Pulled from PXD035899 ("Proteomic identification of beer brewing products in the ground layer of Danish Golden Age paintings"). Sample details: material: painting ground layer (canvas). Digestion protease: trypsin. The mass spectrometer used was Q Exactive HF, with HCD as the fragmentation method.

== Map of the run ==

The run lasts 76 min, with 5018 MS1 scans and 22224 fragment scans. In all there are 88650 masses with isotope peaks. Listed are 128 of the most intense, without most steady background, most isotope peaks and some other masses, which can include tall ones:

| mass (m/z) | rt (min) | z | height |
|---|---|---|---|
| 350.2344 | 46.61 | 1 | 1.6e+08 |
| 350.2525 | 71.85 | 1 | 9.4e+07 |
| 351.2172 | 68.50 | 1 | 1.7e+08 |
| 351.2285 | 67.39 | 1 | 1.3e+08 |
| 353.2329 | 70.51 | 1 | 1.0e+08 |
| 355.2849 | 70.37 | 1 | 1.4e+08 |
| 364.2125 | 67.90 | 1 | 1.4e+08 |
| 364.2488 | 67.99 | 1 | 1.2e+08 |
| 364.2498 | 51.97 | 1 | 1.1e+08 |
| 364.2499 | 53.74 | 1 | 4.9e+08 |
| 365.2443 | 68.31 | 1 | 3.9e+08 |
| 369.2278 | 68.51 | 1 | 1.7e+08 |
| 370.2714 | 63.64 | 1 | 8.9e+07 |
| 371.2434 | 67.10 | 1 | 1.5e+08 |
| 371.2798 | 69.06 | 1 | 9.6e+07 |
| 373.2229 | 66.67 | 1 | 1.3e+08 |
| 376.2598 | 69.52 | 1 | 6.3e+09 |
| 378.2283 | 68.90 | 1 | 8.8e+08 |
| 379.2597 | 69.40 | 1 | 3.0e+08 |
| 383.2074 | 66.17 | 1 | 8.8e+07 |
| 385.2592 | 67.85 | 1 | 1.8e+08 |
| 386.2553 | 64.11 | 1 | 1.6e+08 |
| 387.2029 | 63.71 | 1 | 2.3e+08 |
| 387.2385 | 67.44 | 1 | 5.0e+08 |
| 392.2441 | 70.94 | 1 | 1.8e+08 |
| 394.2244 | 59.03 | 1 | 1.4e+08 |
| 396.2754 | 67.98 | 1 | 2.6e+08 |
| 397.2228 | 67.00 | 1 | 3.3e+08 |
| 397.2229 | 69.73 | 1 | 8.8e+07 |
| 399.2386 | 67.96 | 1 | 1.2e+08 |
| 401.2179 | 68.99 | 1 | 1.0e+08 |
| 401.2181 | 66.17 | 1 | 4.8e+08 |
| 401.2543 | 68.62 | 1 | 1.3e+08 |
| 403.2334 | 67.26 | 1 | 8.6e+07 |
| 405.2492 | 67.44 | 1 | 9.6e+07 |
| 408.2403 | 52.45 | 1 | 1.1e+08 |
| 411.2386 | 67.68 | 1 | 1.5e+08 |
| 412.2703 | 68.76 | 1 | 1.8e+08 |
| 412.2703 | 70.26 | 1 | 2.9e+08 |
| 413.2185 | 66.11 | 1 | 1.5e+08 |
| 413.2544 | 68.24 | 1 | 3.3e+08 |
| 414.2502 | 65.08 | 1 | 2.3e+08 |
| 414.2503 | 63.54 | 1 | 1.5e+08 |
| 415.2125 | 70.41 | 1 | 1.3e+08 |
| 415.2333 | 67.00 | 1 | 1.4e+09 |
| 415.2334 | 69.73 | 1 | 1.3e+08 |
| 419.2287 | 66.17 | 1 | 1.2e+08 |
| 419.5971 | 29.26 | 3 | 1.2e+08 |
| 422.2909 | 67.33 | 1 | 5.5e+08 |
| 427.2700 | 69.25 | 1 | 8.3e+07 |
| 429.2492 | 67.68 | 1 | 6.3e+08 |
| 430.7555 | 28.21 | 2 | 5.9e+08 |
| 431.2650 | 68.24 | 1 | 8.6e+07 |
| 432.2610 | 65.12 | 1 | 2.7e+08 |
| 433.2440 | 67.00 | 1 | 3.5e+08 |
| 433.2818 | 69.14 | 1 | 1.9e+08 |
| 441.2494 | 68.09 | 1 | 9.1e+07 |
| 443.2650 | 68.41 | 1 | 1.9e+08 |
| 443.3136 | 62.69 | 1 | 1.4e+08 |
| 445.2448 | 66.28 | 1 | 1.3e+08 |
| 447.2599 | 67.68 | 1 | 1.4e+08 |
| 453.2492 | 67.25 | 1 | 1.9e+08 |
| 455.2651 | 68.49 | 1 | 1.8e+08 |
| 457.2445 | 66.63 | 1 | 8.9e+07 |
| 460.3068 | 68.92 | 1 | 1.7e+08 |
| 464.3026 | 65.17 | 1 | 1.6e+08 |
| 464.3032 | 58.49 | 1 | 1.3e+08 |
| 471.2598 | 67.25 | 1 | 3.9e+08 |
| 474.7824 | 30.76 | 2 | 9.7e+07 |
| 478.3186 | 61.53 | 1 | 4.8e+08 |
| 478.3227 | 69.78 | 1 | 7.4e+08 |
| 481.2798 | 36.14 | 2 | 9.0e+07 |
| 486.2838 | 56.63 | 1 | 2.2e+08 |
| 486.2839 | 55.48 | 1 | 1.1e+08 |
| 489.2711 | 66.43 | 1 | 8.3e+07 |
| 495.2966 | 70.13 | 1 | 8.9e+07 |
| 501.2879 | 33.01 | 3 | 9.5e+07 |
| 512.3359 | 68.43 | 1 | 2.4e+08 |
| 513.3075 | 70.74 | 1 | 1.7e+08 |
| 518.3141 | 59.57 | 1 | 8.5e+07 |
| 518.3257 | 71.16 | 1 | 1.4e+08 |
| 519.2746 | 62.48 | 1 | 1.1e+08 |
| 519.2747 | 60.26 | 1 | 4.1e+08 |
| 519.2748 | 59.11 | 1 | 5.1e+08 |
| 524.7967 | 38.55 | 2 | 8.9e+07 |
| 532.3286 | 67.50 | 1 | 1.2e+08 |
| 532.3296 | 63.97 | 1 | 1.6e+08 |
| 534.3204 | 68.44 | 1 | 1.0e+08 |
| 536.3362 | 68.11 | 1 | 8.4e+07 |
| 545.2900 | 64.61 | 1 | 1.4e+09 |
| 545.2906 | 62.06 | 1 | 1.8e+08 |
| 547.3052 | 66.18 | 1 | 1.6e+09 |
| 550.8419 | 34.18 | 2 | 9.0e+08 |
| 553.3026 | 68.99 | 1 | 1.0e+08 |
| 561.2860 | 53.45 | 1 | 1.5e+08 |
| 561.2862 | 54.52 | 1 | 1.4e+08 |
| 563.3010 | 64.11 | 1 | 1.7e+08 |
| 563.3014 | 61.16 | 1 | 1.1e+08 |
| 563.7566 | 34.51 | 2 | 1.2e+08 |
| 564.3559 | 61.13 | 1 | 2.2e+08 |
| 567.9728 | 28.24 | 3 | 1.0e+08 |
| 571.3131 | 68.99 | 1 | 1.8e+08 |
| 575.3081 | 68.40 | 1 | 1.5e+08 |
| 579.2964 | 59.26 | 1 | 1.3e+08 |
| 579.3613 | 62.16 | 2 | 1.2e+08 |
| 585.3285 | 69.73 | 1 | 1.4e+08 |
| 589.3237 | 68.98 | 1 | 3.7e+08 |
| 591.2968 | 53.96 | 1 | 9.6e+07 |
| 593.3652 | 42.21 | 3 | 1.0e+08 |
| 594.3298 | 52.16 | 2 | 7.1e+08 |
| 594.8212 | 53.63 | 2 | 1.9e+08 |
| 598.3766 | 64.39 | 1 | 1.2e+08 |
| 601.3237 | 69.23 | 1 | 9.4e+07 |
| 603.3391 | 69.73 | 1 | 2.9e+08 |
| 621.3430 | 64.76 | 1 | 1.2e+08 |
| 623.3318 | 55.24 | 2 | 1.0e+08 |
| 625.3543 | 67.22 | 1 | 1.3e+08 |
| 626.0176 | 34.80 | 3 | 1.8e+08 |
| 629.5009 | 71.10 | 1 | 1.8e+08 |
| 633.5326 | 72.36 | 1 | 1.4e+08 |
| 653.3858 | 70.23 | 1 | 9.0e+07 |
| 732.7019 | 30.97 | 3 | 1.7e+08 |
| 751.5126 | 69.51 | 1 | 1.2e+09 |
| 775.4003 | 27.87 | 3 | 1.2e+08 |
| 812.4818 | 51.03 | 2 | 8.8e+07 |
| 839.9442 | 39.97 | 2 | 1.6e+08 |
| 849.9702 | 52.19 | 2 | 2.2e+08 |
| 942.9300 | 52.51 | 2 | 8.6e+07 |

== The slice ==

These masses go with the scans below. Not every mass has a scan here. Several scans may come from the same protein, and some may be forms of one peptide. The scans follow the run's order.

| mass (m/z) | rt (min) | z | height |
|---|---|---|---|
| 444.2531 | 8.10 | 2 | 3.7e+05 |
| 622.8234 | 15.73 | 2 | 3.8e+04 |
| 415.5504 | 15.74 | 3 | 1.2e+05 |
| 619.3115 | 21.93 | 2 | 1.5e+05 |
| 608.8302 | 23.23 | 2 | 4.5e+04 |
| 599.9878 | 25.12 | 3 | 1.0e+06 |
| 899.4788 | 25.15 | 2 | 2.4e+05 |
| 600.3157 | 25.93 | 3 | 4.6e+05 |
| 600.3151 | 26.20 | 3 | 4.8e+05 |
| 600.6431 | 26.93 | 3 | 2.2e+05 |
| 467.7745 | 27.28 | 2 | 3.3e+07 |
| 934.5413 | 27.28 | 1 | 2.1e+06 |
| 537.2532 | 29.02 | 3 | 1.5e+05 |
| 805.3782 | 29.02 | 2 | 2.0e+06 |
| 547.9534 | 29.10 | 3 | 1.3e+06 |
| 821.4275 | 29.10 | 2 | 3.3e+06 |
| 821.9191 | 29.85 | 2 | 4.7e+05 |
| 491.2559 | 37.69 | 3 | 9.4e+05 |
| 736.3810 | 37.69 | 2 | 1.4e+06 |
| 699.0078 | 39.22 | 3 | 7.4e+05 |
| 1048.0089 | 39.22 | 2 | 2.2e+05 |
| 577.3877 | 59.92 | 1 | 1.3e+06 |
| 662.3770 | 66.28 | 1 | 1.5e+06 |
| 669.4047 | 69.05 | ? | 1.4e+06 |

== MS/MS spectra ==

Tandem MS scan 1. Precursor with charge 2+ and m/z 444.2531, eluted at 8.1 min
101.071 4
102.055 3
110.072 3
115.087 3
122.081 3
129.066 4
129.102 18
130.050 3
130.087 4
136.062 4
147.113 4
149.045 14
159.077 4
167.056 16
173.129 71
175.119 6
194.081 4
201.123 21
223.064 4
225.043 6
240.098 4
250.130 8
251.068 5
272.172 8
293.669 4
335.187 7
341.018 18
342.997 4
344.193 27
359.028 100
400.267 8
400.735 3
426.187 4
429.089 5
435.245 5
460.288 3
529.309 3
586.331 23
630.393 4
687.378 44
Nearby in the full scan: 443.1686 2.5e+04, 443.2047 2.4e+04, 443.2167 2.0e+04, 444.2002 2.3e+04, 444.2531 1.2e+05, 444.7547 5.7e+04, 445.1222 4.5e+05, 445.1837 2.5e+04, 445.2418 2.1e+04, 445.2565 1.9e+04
Ion assignments: 102.055 -> imm E, 159.077 -> internal-TG, 173.129 -> a_2, 175.119 -> y_1, 201.123 -> b_2, 272.172 -> y_2, 293.669 -> y_5 2+, 335.187 -> y_6-H2O 2+, 344.193 -> y_6 2+, 400.267 -> y_3, 400.735 -> y_7 2+, 435.245 -> precursor-H2O 2+, 529.309 -> y_4, 586.331 -> y_5, 687.378 -> y_6
Putative peptide: SLTGEKPR (secure)
Protein: Cupin type-1 domain-containing protein (CFC21_068117, A0A9R1KPG0, Triticum aestivum)

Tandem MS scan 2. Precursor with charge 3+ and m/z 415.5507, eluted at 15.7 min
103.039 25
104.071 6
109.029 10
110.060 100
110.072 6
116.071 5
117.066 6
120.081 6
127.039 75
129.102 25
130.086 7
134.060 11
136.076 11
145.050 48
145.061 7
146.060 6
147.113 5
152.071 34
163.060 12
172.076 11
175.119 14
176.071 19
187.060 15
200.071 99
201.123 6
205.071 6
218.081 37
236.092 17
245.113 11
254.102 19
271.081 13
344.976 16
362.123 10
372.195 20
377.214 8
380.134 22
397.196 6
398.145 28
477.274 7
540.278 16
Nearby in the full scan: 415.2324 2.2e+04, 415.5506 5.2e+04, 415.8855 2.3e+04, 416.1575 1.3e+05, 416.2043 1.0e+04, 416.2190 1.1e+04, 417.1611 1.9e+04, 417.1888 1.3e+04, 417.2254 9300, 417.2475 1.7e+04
Ion assignments: 117.066 -> a_2, 136.076 -> imm Y, 145.061 -> b_2, 175.119 -> y_1, 377.214 -> y_3, 477.274 -> y_8 2+, 540.278 -> y_4
Putative peptide: GSM(ox)TALKYTTR (probable)
Protein: Cupin type-1 domain-containing protein (CFC21_068117, A0A9R1KPG0, Triticum aestivum)

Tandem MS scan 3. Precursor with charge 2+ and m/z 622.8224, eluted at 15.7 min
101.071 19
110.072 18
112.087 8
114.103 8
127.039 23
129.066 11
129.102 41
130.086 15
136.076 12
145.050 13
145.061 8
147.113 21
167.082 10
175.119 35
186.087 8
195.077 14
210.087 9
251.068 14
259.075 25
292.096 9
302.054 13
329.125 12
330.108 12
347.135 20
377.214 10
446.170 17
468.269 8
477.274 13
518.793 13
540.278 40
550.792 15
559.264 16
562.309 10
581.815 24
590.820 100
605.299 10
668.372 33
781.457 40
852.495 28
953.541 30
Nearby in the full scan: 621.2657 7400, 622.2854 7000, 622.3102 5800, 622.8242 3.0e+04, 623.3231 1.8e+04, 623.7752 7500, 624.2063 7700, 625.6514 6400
Same neutral mass as scan 2, at another charge and at about the same time. The peaks in common include that scan's b_2, y_1, y_3, y_4 and y_8 2+.
Ion assignments: 112.087 -> imm R-NH3, 136.076 -> imm Y, 145.061 -> b_2, 175.119 -> y_1, 292.096 -> b_3, 377.214 -> y_3, 446.170 -> b_5-H2O, 468.269 -> y_8-H2O 2+, 477.274 -> y_8 2+, 518.793 -> y_9-CH4SO 2+, 540.278 -> y_4, 550.792 -> y_9 2+, 590.820 -> precursor-CH4SO 2+, 668.372 -> y_5, 781.457 -> y_6, 852.495 -> y_7, 953.541 -> y_8
Putative peptide: GSM(ox)TALKYTTR (secure)
Protein: Cupin type-1 domain-containing protein (CFC21_068117, A0A9R1KPG0, Triticum aestivum)

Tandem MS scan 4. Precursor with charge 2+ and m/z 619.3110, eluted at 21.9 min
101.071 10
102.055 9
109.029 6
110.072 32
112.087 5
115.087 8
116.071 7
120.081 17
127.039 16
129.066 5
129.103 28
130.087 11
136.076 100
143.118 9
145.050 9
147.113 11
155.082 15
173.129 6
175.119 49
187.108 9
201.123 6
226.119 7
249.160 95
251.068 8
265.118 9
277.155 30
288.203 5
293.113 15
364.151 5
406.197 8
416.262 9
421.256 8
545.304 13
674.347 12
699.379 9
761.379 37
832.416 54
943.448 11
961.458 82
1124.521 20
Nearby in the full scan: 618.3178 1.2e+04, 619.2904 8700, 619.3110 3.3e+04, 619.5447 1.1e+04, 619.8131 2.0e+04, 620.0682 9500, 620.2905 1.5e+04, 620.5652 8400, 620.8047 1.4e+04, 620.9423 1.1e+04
Ion assignments: 101.071 -> imm Q, 102.055 -> imm E, 112.087 -> imm R-NH3, 136.076 -> imm Y, 175.119 -> y_1, 249.160 -> a_2, 265.118 -> internal-YE-CO, 277.155 -> b_2, 288.203 -> y_2, 293.113 -> internal-YE, 364.151 -> internal-YEA, 406.197 -> b_3, 416.262 -> y_3, 545.304 -> y_4, 674.347 -> y_5, 761.379 -> y_6, 832.416 -> y_7, 943.448 -> y_8-H2O, 961.458 -> y_8, 1124.521 -> y_9
Putative peptide: IYEASEEQIR (secure)
Protein: Cupin type-1 domain-containing protein (CFC21_068117, A0A9R1KPG0, Triticum aestivum)

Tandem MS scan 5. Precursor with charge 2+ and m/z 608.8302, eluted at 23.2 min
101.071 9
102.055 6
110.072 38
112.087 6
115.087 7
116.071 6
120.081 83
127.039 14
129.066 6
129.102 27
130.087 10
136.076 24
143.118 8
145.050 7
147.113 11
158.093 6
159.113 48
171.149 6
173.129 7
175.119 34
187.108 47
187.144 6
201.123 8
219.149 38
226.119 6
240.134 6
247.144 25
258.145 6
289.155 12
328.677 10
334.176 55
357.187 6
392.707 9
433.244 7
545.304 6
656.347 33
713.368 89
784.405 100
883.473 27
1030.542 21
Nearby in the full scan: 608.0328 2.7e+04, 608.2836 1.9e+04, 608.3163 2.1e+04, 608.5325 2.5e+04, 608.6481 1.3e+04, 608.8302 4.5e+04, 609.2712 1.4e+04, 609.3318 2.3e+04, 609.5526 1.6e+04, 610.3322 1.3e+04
Ion assignments: 101.071 -> imm Q, 112.087 -> imm R-NH3, 120.081 -> imm F, 129.066 -> internal-AG, 158.093 -> y_1-NH3, 159.113 -> a_2, 175.119 -> y_1, 187.108 -> b_2, 219.149 -> internal-VF-CO, 226.119 -> internal-PQ, 247.144 -> internal-VF, 328.677 -> y_5 2+, 334.176 -> b_3, 357.187 -> y_6 2+, 392.707 -> y_7 2+, 433.244 -> b_4, 656.347 -> y_5, 713.368 -> y_6, 784.405 -> y_7, 883.473 -> y_8, 1030.542 -> y_9
Putative peptide: SVFVAGPQQQR (secure)
Protein: Cupin type-1 domain-containing protein (CFC21_068117, A0A9R1KPG0, Triticum aestivum)

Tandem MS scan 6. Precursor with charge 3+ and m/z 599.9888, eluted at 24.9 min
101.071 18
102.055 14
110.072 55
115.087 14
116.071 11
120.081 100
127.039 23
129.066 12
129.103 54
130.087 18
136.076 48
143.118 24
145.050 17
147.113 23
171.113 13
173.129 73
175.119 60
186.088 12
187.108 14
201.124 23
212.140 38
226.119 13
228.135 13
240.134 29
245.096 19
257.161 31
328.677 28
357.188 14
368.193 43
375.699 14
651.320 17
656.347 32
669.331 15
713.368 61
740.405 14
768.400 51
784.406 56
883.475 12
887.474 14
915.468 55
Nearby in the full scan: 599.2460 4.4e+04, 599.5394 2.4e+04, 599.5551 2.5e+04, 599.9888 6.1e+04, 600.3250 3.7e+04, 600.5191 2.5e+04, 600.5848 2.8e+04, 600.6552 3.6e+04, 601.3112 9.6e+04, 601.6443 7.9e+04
Relative to scan 5, this peptide measures about 581.30 Da heavier. Shared peaks include that scan's y_1, y_5, y_5 2+, y_6, y_6 2+, y_7 and y_8. Moved by the same mass: scan 5's b_2 to 768.400 (b_7 here), b_3 to 915.468 (b_8 here).
Ion assignments: 101.071 -> imm Q, 102.055 -> imm E, 120.081 -> imm F, 129.066 -> internal-AG, 143.118 -> internal-VA-CO, 171.113 -> internal-VA, 175.119 -> y_1, 187.108 -> internal-SV, 226.119 -> internal-QP, 228.135 -> internal-VAG, 328.677 -> y_5 2+, 357.188 -> y_6 2+, 375.699 -> b_7-H2O 2+, 651.320 -> b_6-H2O, 656.347 -> y_5, 669.331 -> b_6, 713.368 -> y_6, 740.405 -> a_7, 768.400 -> b_7, 784.406 -> y_7, 883.475 -> y_8, 887.474 -> a_8, 915.468 -> b_8
Putative peptide: RAQPESVFVAGPQQQR (probable)
Protein: Cupin type-1 domain-containing protein (CFC21_068117, A0A9R1KPG0, Triticum aestivum)

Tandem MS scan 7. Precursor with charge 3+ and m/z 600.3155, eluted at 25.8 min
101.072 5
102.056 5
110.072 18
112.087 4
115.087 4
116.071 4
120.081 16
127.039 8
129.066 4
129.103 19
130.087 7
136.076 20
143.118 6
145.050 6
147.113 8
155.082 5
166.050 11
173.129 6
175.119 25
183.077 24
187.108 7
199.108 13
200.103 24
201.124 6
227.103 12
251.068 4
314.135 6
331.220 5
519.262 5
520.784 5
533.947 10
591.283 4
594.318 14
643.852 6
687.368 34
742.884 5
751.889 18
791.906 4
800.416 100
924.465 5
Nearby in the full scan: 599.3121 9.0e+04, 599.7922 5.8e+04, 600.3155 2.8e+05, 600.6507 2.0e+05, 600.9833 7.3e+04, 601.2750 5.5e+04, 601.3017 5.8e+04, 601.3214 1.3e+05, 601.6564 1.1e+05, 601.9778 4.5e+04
Ion assignments: 101.072 -> imm Q, 102.056 -> imm E, 112.087 -> imm R-NH3, 120.081 -> imm F, 129.066 -> internal-AG, 155.082 -> internal-GP, 175.119 -> y_1, 183.077 -> b_2-NH3, 187.108 -> internal-SV, 199.108 -> internal-PE-CO, 200.103 -> b_2, 227.103 -> internal-PE, 314.135 -> internal-PES, 331.220 -> y_2, 520.784 -> y_9 2+, 533.947 -> y_14 3+, 594.318 -> y_10 2+, 643.852 -> y_11 2+, 687.368 -> y_12 2+, 742.884 -> y_13-H2O 2+, 751.889 -> y_13 2+, 791.906 -> y_14-NH3 2+, 800.416 -> y_14 2+, 924.465 -> y_8-NH3
Putative peptide: AQPESVFVAGPQQQ(deam)RR (uncertain) / AQPESVFVAGPQ(deam)QQRR (outside chance) / AQPESVFVAGPQQ(deam)QRR (outside chance)
Same sequence; the site is what is uncertain.
Protein: Cupin type-1 domain-containing protein (CFC21_068117, A0A9R1KPG0, Triticum aestivum)

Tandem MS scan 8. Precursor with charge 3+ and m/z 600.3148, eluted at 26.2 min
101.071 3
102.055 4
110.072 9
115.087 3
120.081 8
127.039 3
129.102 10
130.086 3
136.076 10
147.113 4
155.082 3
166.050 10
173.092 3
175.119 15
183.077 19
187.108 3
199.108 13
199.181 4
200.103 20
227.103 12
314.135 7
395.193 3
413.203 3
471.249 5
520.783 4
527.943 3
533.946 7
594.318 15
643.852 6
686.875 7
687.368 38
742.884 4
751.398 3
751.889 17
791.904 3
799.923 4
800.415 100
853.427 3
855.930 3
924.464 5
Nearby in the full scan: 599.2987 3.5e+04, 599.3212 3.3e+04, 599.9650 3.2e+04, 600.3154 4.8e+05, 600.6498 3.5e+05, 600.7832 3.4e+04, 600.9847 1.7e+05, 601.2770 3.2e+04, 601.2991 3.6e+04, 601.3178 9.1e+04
Ion assignments: 101.071 -> imm Q, 102.055 -> imm E, 120.081 -> imm F, 155.082 -> internal-GP, 175.119 -> y_1, 183.077 -> b_2-NH3, 187.108 -> internal-SV, 199.108 -> internal-PE-CO, 200.103 -> b_2, 227.103 -> internal-PE, 314.135 -> internal-PES, 413.203 -> internal-PESV, 471.249 -> y_8 2+, 520.783 -> y_9 2+, 533.946 -> y_14 3+, 594.318 -> y_10 2+, 643.852 -> y_11 2+, 687.368 -> y_12 2+, 742.884 -> y_13-H2O 2+, 751.889 -> y_13 2+, 791.904 -> y_14-NH3 2+, 800.415 -> y_14 2+, 853.427 -> y_7-NH3, 855.930 -> y_15-NH3 2+, 924.464 -> y_8-NH3
Putative peptide: AQPESVFVAGPQQQ(deam)RR (outside chance) / AQPESVFVAGPQQ(deam)QRR (outside chance) / AQPESVFVAGPQ(deam)QQRR (outside chance)
Same sequence; the site is what is uncertain.
Protein: Cupin type-1 domain-containing protein (CFC21_068117, A0A9R1KPG0, Triticum aestivum)

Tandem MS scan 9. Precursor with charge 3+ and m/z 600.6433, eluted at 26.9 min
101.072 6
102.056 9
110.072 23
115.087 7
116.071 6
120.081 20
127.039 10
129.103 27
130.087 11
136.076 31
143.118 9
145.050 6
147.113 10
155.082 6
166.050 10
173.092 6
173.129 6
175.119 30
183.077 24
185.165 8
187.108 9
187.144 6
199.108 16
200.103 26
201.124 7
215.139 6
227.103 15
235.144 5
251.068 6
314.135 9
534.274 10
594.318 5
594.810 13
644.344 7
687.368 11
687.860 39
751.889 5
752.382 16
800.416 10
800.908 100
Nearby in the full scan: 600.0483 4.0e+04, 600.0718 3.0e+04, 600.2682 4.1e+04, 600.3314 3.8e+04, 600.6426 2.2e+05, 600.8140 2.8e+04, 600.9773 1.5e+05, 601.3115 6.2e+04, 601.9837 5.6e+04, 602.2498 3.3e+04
Ion assignments: 101.072 -> imm Q, 102.056 -> imm E, 120.081 -> imm F, 155.082 -> internal-GP, 175.119 -> y_1, 183.077 -> b_2-NH3, 187.108 -> internal-SV, 199.108 -> internal-PE-CO, 200.103 -> b_2, 227.103 -> internal-PE, 314.135 -> internal-PES, 534.274 -> y_14 3+, 594.810 -> y_10 2+, 644.344 -> y_11 2+, 687.860 -> y_12 2+, 752.382 -> y_13 2+, 800.908 -> y_14 2+
Putative peptide: AQPESVFVAGPQ(deam)QQ(deam)RR (outside chance) / AQPESVFVAGPQQ(deam)Q(deam)RR (outside chance) / AQPESVFVAGPQ(deam)Q(deam)QRR (outside chance)
Same sequence; the site is what is uncertain.
Protein: Cupin type-1 domain-containing protein (CFC21_068117, A0A9R1KPG0, Triticum aestivum)

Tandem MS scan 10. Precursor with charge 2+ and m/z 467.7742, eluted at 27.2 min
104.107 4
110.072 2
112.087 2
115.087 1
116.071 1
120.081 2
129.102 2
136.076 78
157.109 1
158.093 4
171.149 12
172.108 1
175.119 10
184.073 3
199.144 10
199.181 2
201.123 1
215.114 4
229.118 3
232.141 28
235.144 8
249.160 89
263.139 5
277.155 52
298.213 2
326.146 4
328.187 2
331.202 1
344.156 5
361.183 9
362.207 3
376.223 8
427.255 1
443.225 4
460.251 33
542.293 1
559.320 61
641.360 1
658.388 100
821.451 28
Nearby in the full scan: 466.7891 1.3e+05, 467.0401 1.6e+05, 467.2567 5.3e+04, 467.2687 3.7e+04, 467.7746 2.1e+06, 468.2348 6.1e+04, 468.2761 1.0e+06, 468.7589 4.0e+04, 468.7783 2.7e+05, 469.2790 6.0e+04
Ion assignments: 112.087 -> imm R-NH3, 136.076 -> imm Y, 157.109 -> y_1-H2O, 158.093 -> y_1-NH3, 171.149 -> internal-VV-CO, 175.119 -> y_1, 199.144 -> internal-VV, 201.123 -> internal-VE-CO, 215.114 -> y_2-NH3, 229.118 -> internal-VE, 232.141 -> y_2, 235.144 -> internal-YV-CO, 249.160 -> a_2, 263.139 -> internal-YV, 277.155 -> b_2, 298.213 -> internal-VVV, 328.187 -> internal-VVE, 344.156 -> y_3-NH3, 361.183 -> y_3, 362.207 -> internal-YVV, 376.223 -> b_3, 427.255 -> internal-VVVE, 443.225 -> y_4-NH3, 460.251 -> y_4, 542.293 -> y_5-NH3, 559.320 -> y_5, 641.360 -> y_6-NH3, 658.388 -> y_6, 821.451 -> y_7
Putative peptide: IYVVVEGR (secure)
Protein: Cupin type-1 domain-containing protein (CFC21_068117, A0A9R1KPG0, Triticum aestivum)

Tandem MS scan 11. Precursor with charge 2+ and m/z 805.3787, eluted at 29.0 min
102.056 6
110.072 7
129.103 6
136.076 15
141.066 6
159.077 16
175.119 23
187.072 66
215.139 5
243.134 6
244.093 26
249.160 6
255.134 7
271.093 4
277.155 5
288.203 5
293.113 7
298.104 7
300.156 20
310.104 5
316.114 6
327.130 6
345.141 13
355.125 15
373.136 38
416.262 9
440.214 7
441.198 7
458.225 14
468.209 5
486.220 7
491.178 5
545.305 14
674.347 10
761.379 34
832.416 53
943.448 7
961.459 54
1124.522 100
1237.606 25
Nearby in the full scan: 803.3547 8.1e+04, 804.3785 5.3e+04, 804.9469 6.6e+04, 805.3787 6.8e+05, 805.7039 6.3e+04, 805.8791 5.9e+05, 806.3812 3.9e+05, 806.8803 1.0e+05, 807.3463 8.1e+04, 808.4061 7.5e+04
Against scan 4, the neutral mass is about 372.14 Da heavier. Recurring here: that scan's y_2, y_3, y_4, y_5, y_6, y_7, y_8 and y_9.
Ion assignments: 102.056 -> imm E, 136.076 -> imm Y, 159.077 -> a_2, 175.119 -> y_1, 187.072 -> b_2, 215.139 -> internal-EI-CO, 243.134 -> internal-EI, 244.093 -> b_3, 249.160 -> internal-IY-CO, 277.155 -> internal-IY, 288.203 -> y_2, 293.113 -> internal-YE, 298.104 -> internal-EGE-H2O, 300.156 -> internal-GEI, 316.114 -> internal-EGE, 345.141 -> a_4, 355.125 -> b_4-H2O, 373.136 -> b_4, 416.262 -> y_3, 458.225 -> a_5, 468.209 -> b_5-H2O, 486.220 -> b_5, 545.305 -> y_4, 674.347 -> y_5, 761.379 -> y_6, 832.416 -> y_7, 943.448 -> y_8-H2O, 961.459 -> y_8, 1124.522 -> y_9, 1237.606 -> y_10
Putative peptide: GEGEIYEASEEQIR (secure)
Protein: Cupin type-1 domain-containing protein (CFC21_068117, A0A9R1KPG0, Triticum aestivum)

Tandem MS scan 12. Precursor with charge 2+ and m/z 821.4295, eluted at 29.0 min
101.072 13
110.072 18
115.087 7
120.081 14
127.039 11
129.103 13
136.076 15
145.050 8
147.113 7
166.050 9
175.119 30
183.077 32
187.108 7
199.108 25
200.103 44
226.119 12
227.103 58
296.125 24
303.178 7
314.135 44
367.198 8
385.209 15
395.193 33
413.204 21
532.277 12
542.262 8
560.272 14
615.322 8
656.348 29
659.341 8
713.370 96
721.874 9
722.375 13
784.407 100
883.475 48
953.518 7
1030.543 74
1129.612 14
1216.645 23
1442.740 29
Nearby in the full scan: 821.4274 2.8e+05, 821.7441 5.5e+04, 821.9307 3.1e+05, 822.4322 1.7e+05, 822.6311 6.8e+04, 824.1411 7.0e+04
Relative to scan 6, the neutral mass is about 156.10 Da lighter. Shared peaks include that scan's y_1, y_5, y_6, y_7 and y_8.
Ion assignments: 101.072 -> imm Q, 120.081 -> imm F, 175.119 -> y_1, 183.077 -> b_2-NH3, 187.108 -> internal-SV, 199.108 -> internal-PE-CO, 200.103 -> b_2, 226.119 -> internal-QP, 227.103 -> internal-PE, 296.125 -> internal-PES-H2O, 303.178 -> y_2, 314.135 -> internal-PES, 413.204 -> internal-PESV, 560.272 -> internal-PESVF, 656.348 -> y_5, 659.341 -> internal-PESVFV, 713.370 -> y_6, 721.874 -> y_13 2+, 722.375 -> y_13 2+ M+1, 784.407 -> y_7, 883.475 -> y_8, 1030.543 -> y_9, 1129.612 -> y_10, 1216.645 -> y_11, 1442.740 -> y_13
Putative peptide: AQPESVFVAGPQQQR (secure)
Protein: Cupin type-1 domain-containing protein (CFC21_068117, A0A9R1KPG0, Triticum aestivum)

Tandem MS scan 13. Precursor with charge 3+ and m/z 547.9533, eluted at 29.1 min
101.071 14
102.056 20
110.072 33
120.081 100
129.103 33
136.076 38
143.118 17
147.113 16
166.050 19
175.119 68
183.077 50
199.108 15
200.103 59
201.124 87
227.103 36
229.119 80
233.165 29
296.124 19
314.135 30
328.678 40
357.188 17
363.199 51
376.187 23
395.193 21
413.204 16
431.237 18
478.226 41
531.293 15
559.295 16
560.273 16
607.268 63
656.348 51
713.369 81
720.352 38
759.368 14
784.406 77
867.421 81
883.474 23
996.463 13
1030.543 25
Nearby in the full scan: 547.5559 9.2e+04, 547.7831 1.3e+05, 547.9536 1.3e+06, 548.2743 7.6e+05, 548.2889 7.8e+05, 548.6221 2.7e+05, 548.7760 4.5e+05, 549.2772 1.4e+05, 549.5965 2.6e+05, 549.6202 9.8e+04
Same neutral mass as scan 12, in a different charge state and at about the same time. The peaks in common include that scan's b_2, y_1, y_5, y_6, y_7, y_8 and y_9.
Ion assignments: 101.071 -> imm Q, 102.056 -> imm E, 120.081 -> imm F, 175.119 -> y_1, 183.077 -> b_2-NH3, 199.108 -> internal-PE-CO, 200.103 -> b_2, 227.103 -> internal-PE, 296.124 -> internal-PES-H2O, 314.135 -> internal-PES, 328.678 -> y_5 2+, 357.188 -> y_6 2+, 413.204 -> internal-PESV, 431.237 -> y_3, 559.295 -> y_4, 560.273 -> internal-PESVF, 656.348 -> y_5, 713.369 -> y_6, 759.368 -> b_7, 784.406 -> y_7, 883.474 -> y_8, 1030.543 -> y_9
Putative peptide: AQPESVFVAGPQQQR (secure)
Protein: Cupin type-1 domain-containing protein (CFC21_068117, A0A9R1KPG0, Triticum aestivum)

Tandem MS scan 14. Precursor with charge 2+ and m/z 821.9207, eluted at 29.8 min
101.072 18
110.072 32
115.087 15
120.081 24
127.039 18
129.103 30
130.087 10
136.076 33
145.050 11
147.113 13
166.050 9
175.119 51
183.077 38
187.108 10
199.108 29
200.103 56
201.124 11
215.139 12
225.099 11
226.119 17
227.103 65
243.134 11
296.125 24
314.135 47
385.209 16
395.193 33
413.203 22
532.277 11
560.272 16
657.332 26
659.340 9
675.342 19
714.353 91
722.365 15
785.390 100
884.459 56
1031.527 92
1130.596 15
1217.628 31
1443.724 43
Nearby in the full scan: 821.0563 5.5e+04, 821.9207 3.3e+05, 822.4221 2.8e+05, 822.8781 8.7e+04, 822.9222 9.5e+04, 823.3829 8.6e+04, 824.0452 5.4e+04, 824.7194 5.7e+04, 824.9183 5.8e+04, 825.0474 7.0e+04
Ion assignments: 101.072 -> imm Q, 120.081 -> imm F, 175.119 -> y_1, 183.077 -> b_2-NH3, 187.108 -> internal-SV, 199.108 -> internal-PE-CO, 200.103 -> b_2, 226.119 -> internal-QP, 227.103 -> internal-PE, 296.125 -> internal-PES-H2O, 314.135 -> internal-PES, 413.203 -> internal-PESV, 560.272 -> internal-PESVF, 657.332 -> y_5, 659.340 -> internal-PESVFV, 714.353 -> y_6, 722.365 -> y_13 2+, 785.390 -> y_7, 884.459 -> y_8, 1031.527 -> y_9, 1130.596 -> y_10, 1217.628 -> y_11, 1443.724 -> y_13
Putative peptide: AQPESVFVAGPQQQ(deam)R (uncertain) / AQPESVFVAGPQ(deam)QQR (outside chance) / AQPESVFVAGPQQ(deam)QR (outside chance)
Same sequence; the site is what is uncertain.
Protein: Cupin type-1 domain-containing protein (CFC21_068117, A0A9R1KPG0, Triticum aestivum)

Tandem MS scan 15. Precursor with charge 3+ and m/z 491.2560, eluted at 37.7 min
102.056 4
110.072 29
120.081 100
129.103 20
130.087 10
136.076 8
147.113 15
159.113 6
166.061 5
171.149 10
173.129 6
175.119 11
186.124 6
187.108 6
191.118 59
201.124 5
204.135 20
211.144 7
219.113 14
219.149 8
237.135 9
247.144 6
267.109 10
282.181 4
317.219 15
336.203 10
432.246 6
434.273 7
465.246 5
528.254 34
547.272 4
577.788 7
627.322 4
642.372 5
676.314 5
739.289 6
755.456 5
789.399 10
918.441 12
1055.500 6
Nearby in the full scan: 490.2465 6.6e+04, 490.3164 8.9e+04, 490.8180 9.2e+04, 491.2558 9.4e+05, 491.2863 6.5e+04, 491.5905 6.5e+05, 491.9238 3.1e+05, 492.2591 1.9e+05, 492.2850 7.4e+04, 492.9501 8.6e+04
Ion assignments: 102.056 -> imm E, 110.072 -> imm H, 120.081 -> imm F, 129.103 -> y_1-H2O, 130.087 -> y_1-NH3, 147.113 -> y_1, 159.113 -> y_3 2+, 186.124 -> y_2-H2O, 187.108 -> y_2-NH3, 191.118 -> a_2, 204.135 -> y_2, 219.113 -> b_2, 219.149 -> internal-FV-CO, 237.135 -> internal-VH, 247.144 -> internal-FV, 267.109 -> internal-HE, 317.219 -> y_3, 336.203 -> internal-VVH, 432.246 -> y_4, 465.246 -> internal-VVHE, 528.254 -> y_9 2+, 547.272 -> y_5, 577.788 -> y_10 2+, 627.322 -> y_11 2+, 676.314 -> y_6, 789.399 -> y_7, 918.441 -> y_8, 1055.500 -> y_9
Putative peptide: AFVVHELEDDLGK (secure)
Protein: Superoxide dismutase [Cu-Zn] (LOC123169213, A0A3B6TK25, Triticum aestivum)

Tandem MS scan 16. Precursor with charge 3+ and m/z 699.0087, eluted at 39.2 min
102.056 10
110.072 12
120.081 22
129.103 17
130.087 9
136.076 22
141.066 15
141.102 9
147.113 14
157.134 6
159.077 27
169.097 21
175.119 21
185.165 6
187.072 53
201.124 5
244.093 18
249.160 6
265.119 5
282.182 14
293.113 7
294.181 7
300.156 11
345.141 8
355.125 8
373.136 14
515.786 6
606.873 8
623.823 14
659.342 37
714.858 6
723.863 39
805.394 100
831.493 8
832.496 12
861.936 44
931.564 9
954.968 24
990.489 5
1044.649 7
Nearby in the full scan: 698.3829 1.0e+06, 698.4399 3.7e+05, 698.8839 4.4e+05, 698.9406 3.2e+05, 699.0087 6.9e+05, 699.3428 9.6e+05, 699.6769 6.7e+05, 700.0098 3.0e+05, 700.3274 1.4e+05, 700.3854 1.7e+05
Against scan 11, this peptide measures about 485.26 Da heavier. Recurring here: that scan's b_2, b_3, b_4 and y_1.
Ion assignments: 102.056 -> imm E, 136.076 -> imm Y, 159.077 -> a_2, 175.119 -> y_1, 187.072 -> b_2, 201.124 -> internal-LS, 244.093 -> b_3, 265.119 -> internal-YE-CO, 293.113 -> internal-YE, 300.156 -> internal-GEI, 345.141 -> a_4, 355.125 -> b_4-H2O, 373.136 -> b_4, 515.786 -> y_8 2+, 623.823 -> y_10 2+, 659.342 -> y_11 2+, 714.858 -> y_12-H2O 2+, 723.863 -> y_12 2+, 805.394 -> y_13 2+, 861.936 -> y_14 2+, 954.968 -> y_16 2+
Putative peptide: GEGEIYEASEEQIRELSR (secure)
Protein: Cupin type-1 domain-containing protein (CFC21_068117, A0A9R1KPG0, Triticum aestivum)

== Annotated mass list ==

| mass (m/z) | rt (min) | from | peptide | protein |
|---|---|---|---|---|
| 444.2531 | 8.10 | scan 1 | SLTGEKPR | Cupin type-1 domain-containing protein (A0A9R1KPG0) |
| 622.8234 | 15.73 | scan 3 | GSM(ox)TALKYTTR | Cupin type-1 domain-containing protein (A0A9R1KPG0) |
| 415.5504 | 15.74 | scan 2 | GSM(ox)TALKYTTR | Cupin type-1 domain-containing protein (A0A9R1KPG0) |
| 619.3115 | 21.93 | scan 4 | IYEASEEQIR | Cupin type-1 domain-containing protein (A0A9R1KPG0) |
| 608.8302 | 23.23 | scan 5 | SVFVAGPQQQR | Cupin type-1 domain-containing protein (A0A9R1KPG0) |
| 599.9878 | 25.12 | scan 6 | RAQPESVFVAGPQQQR | Cupin type-1 domain-containing protein (A0A9R1KPG0) |
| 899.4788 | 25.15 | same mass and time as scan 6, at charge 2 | RAQPESVFVAGPQQQR | Cupin type-1 domain-containing protein (A0A9R1KPG0) |
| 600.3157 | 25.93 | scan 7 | AQPESVFVAGPQQQ(deam)RR (site uncertain) | Cupin type-1 domain-containing protein (A0A9R1KPG0) |
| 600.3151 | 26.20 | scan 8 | AQPESVFVAGPQQQ(deam)RR (site uncertain) | Cupin type-1 domain-containing protein (A0A9R1KPG0) |
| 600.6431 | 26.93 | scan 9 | AQPESVFVAGPQ(deam)QQ(deam)RR (site uncertain) | Cupin type-1 domain-containing protein (A0A9R1KPG0) |
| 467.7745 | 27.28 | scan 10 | IYVVVEGR | Cupin type-1 domain-containing protein (A0A9R1KPG0) |
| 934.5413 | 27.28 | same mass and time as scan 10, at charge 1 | IYVVVEGR | Cupin type-1 domain-containing protein (A0A9R1KPG0) |
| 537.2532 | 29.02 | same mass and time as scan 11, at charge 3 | GEGEIYEASEEQIR | Cupin type-1 domain-containing protein (A0A9R1KPG0) |
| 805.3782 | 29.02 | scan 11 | GEGEIYEASEEQIR | Cupin type-1 domain-containing protein (A0A9R1KPG0) |
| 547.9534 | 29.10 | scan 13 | AQPESVFVAGPQQQR | Cupin type-1 domain-containing protein (A0A9R1KPG0) |
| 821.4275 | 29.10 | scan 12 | AQPESVFVAGPQQQR | Cupin type-1 domain-containing protein (A0A9R1KPG0) |
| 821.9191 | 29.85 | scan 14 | AQPESVFVAGPQQQ(deam)R (site uncertain) | Cupin type-1 domain-containing protein (A0A9R1KPG0) |
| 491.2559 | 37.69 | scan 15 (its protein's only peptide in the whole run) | AFVVHELEDDLGK | Superoxide dismutase [Cu-Zn] (A0A3B6TK25) (rests on one peptide) |
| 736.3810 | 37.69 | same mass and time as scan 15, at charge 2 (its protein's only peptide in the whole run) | AFVVHELEDDLGK | Superoxide dismutase [Cu-Zn] (A0A3B6TK25) (rests on one peptide) |
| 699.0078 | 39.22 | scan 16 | GEGEIYEASEEQIRELSR | Cupin type-1 domain-containing protein (A0A9R1KPG0) |
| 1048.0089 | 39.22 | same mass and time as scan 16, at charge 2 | GEGEIYEASEEQIRELSR | Cupin type-1 domain-containing protein (A0A9R1KPG0) |
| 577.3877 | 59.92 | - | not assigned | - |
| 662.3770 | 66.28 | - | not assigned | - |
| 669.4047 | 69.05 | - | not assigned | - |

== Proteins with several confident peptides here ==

- Scans 1, 2, 3, 4, 5, 6, 7, 8, 9, 10, 11, 12, 13, 14 and 16: 10 peptides of Cupin type-1 domain-containing protein (CFC21_068117, A0A9R1KPG0, Triticum aestivum). These scans cover residues 223-240, 263-270, 304-314, 318-325 and 480-496 of its 500 residues.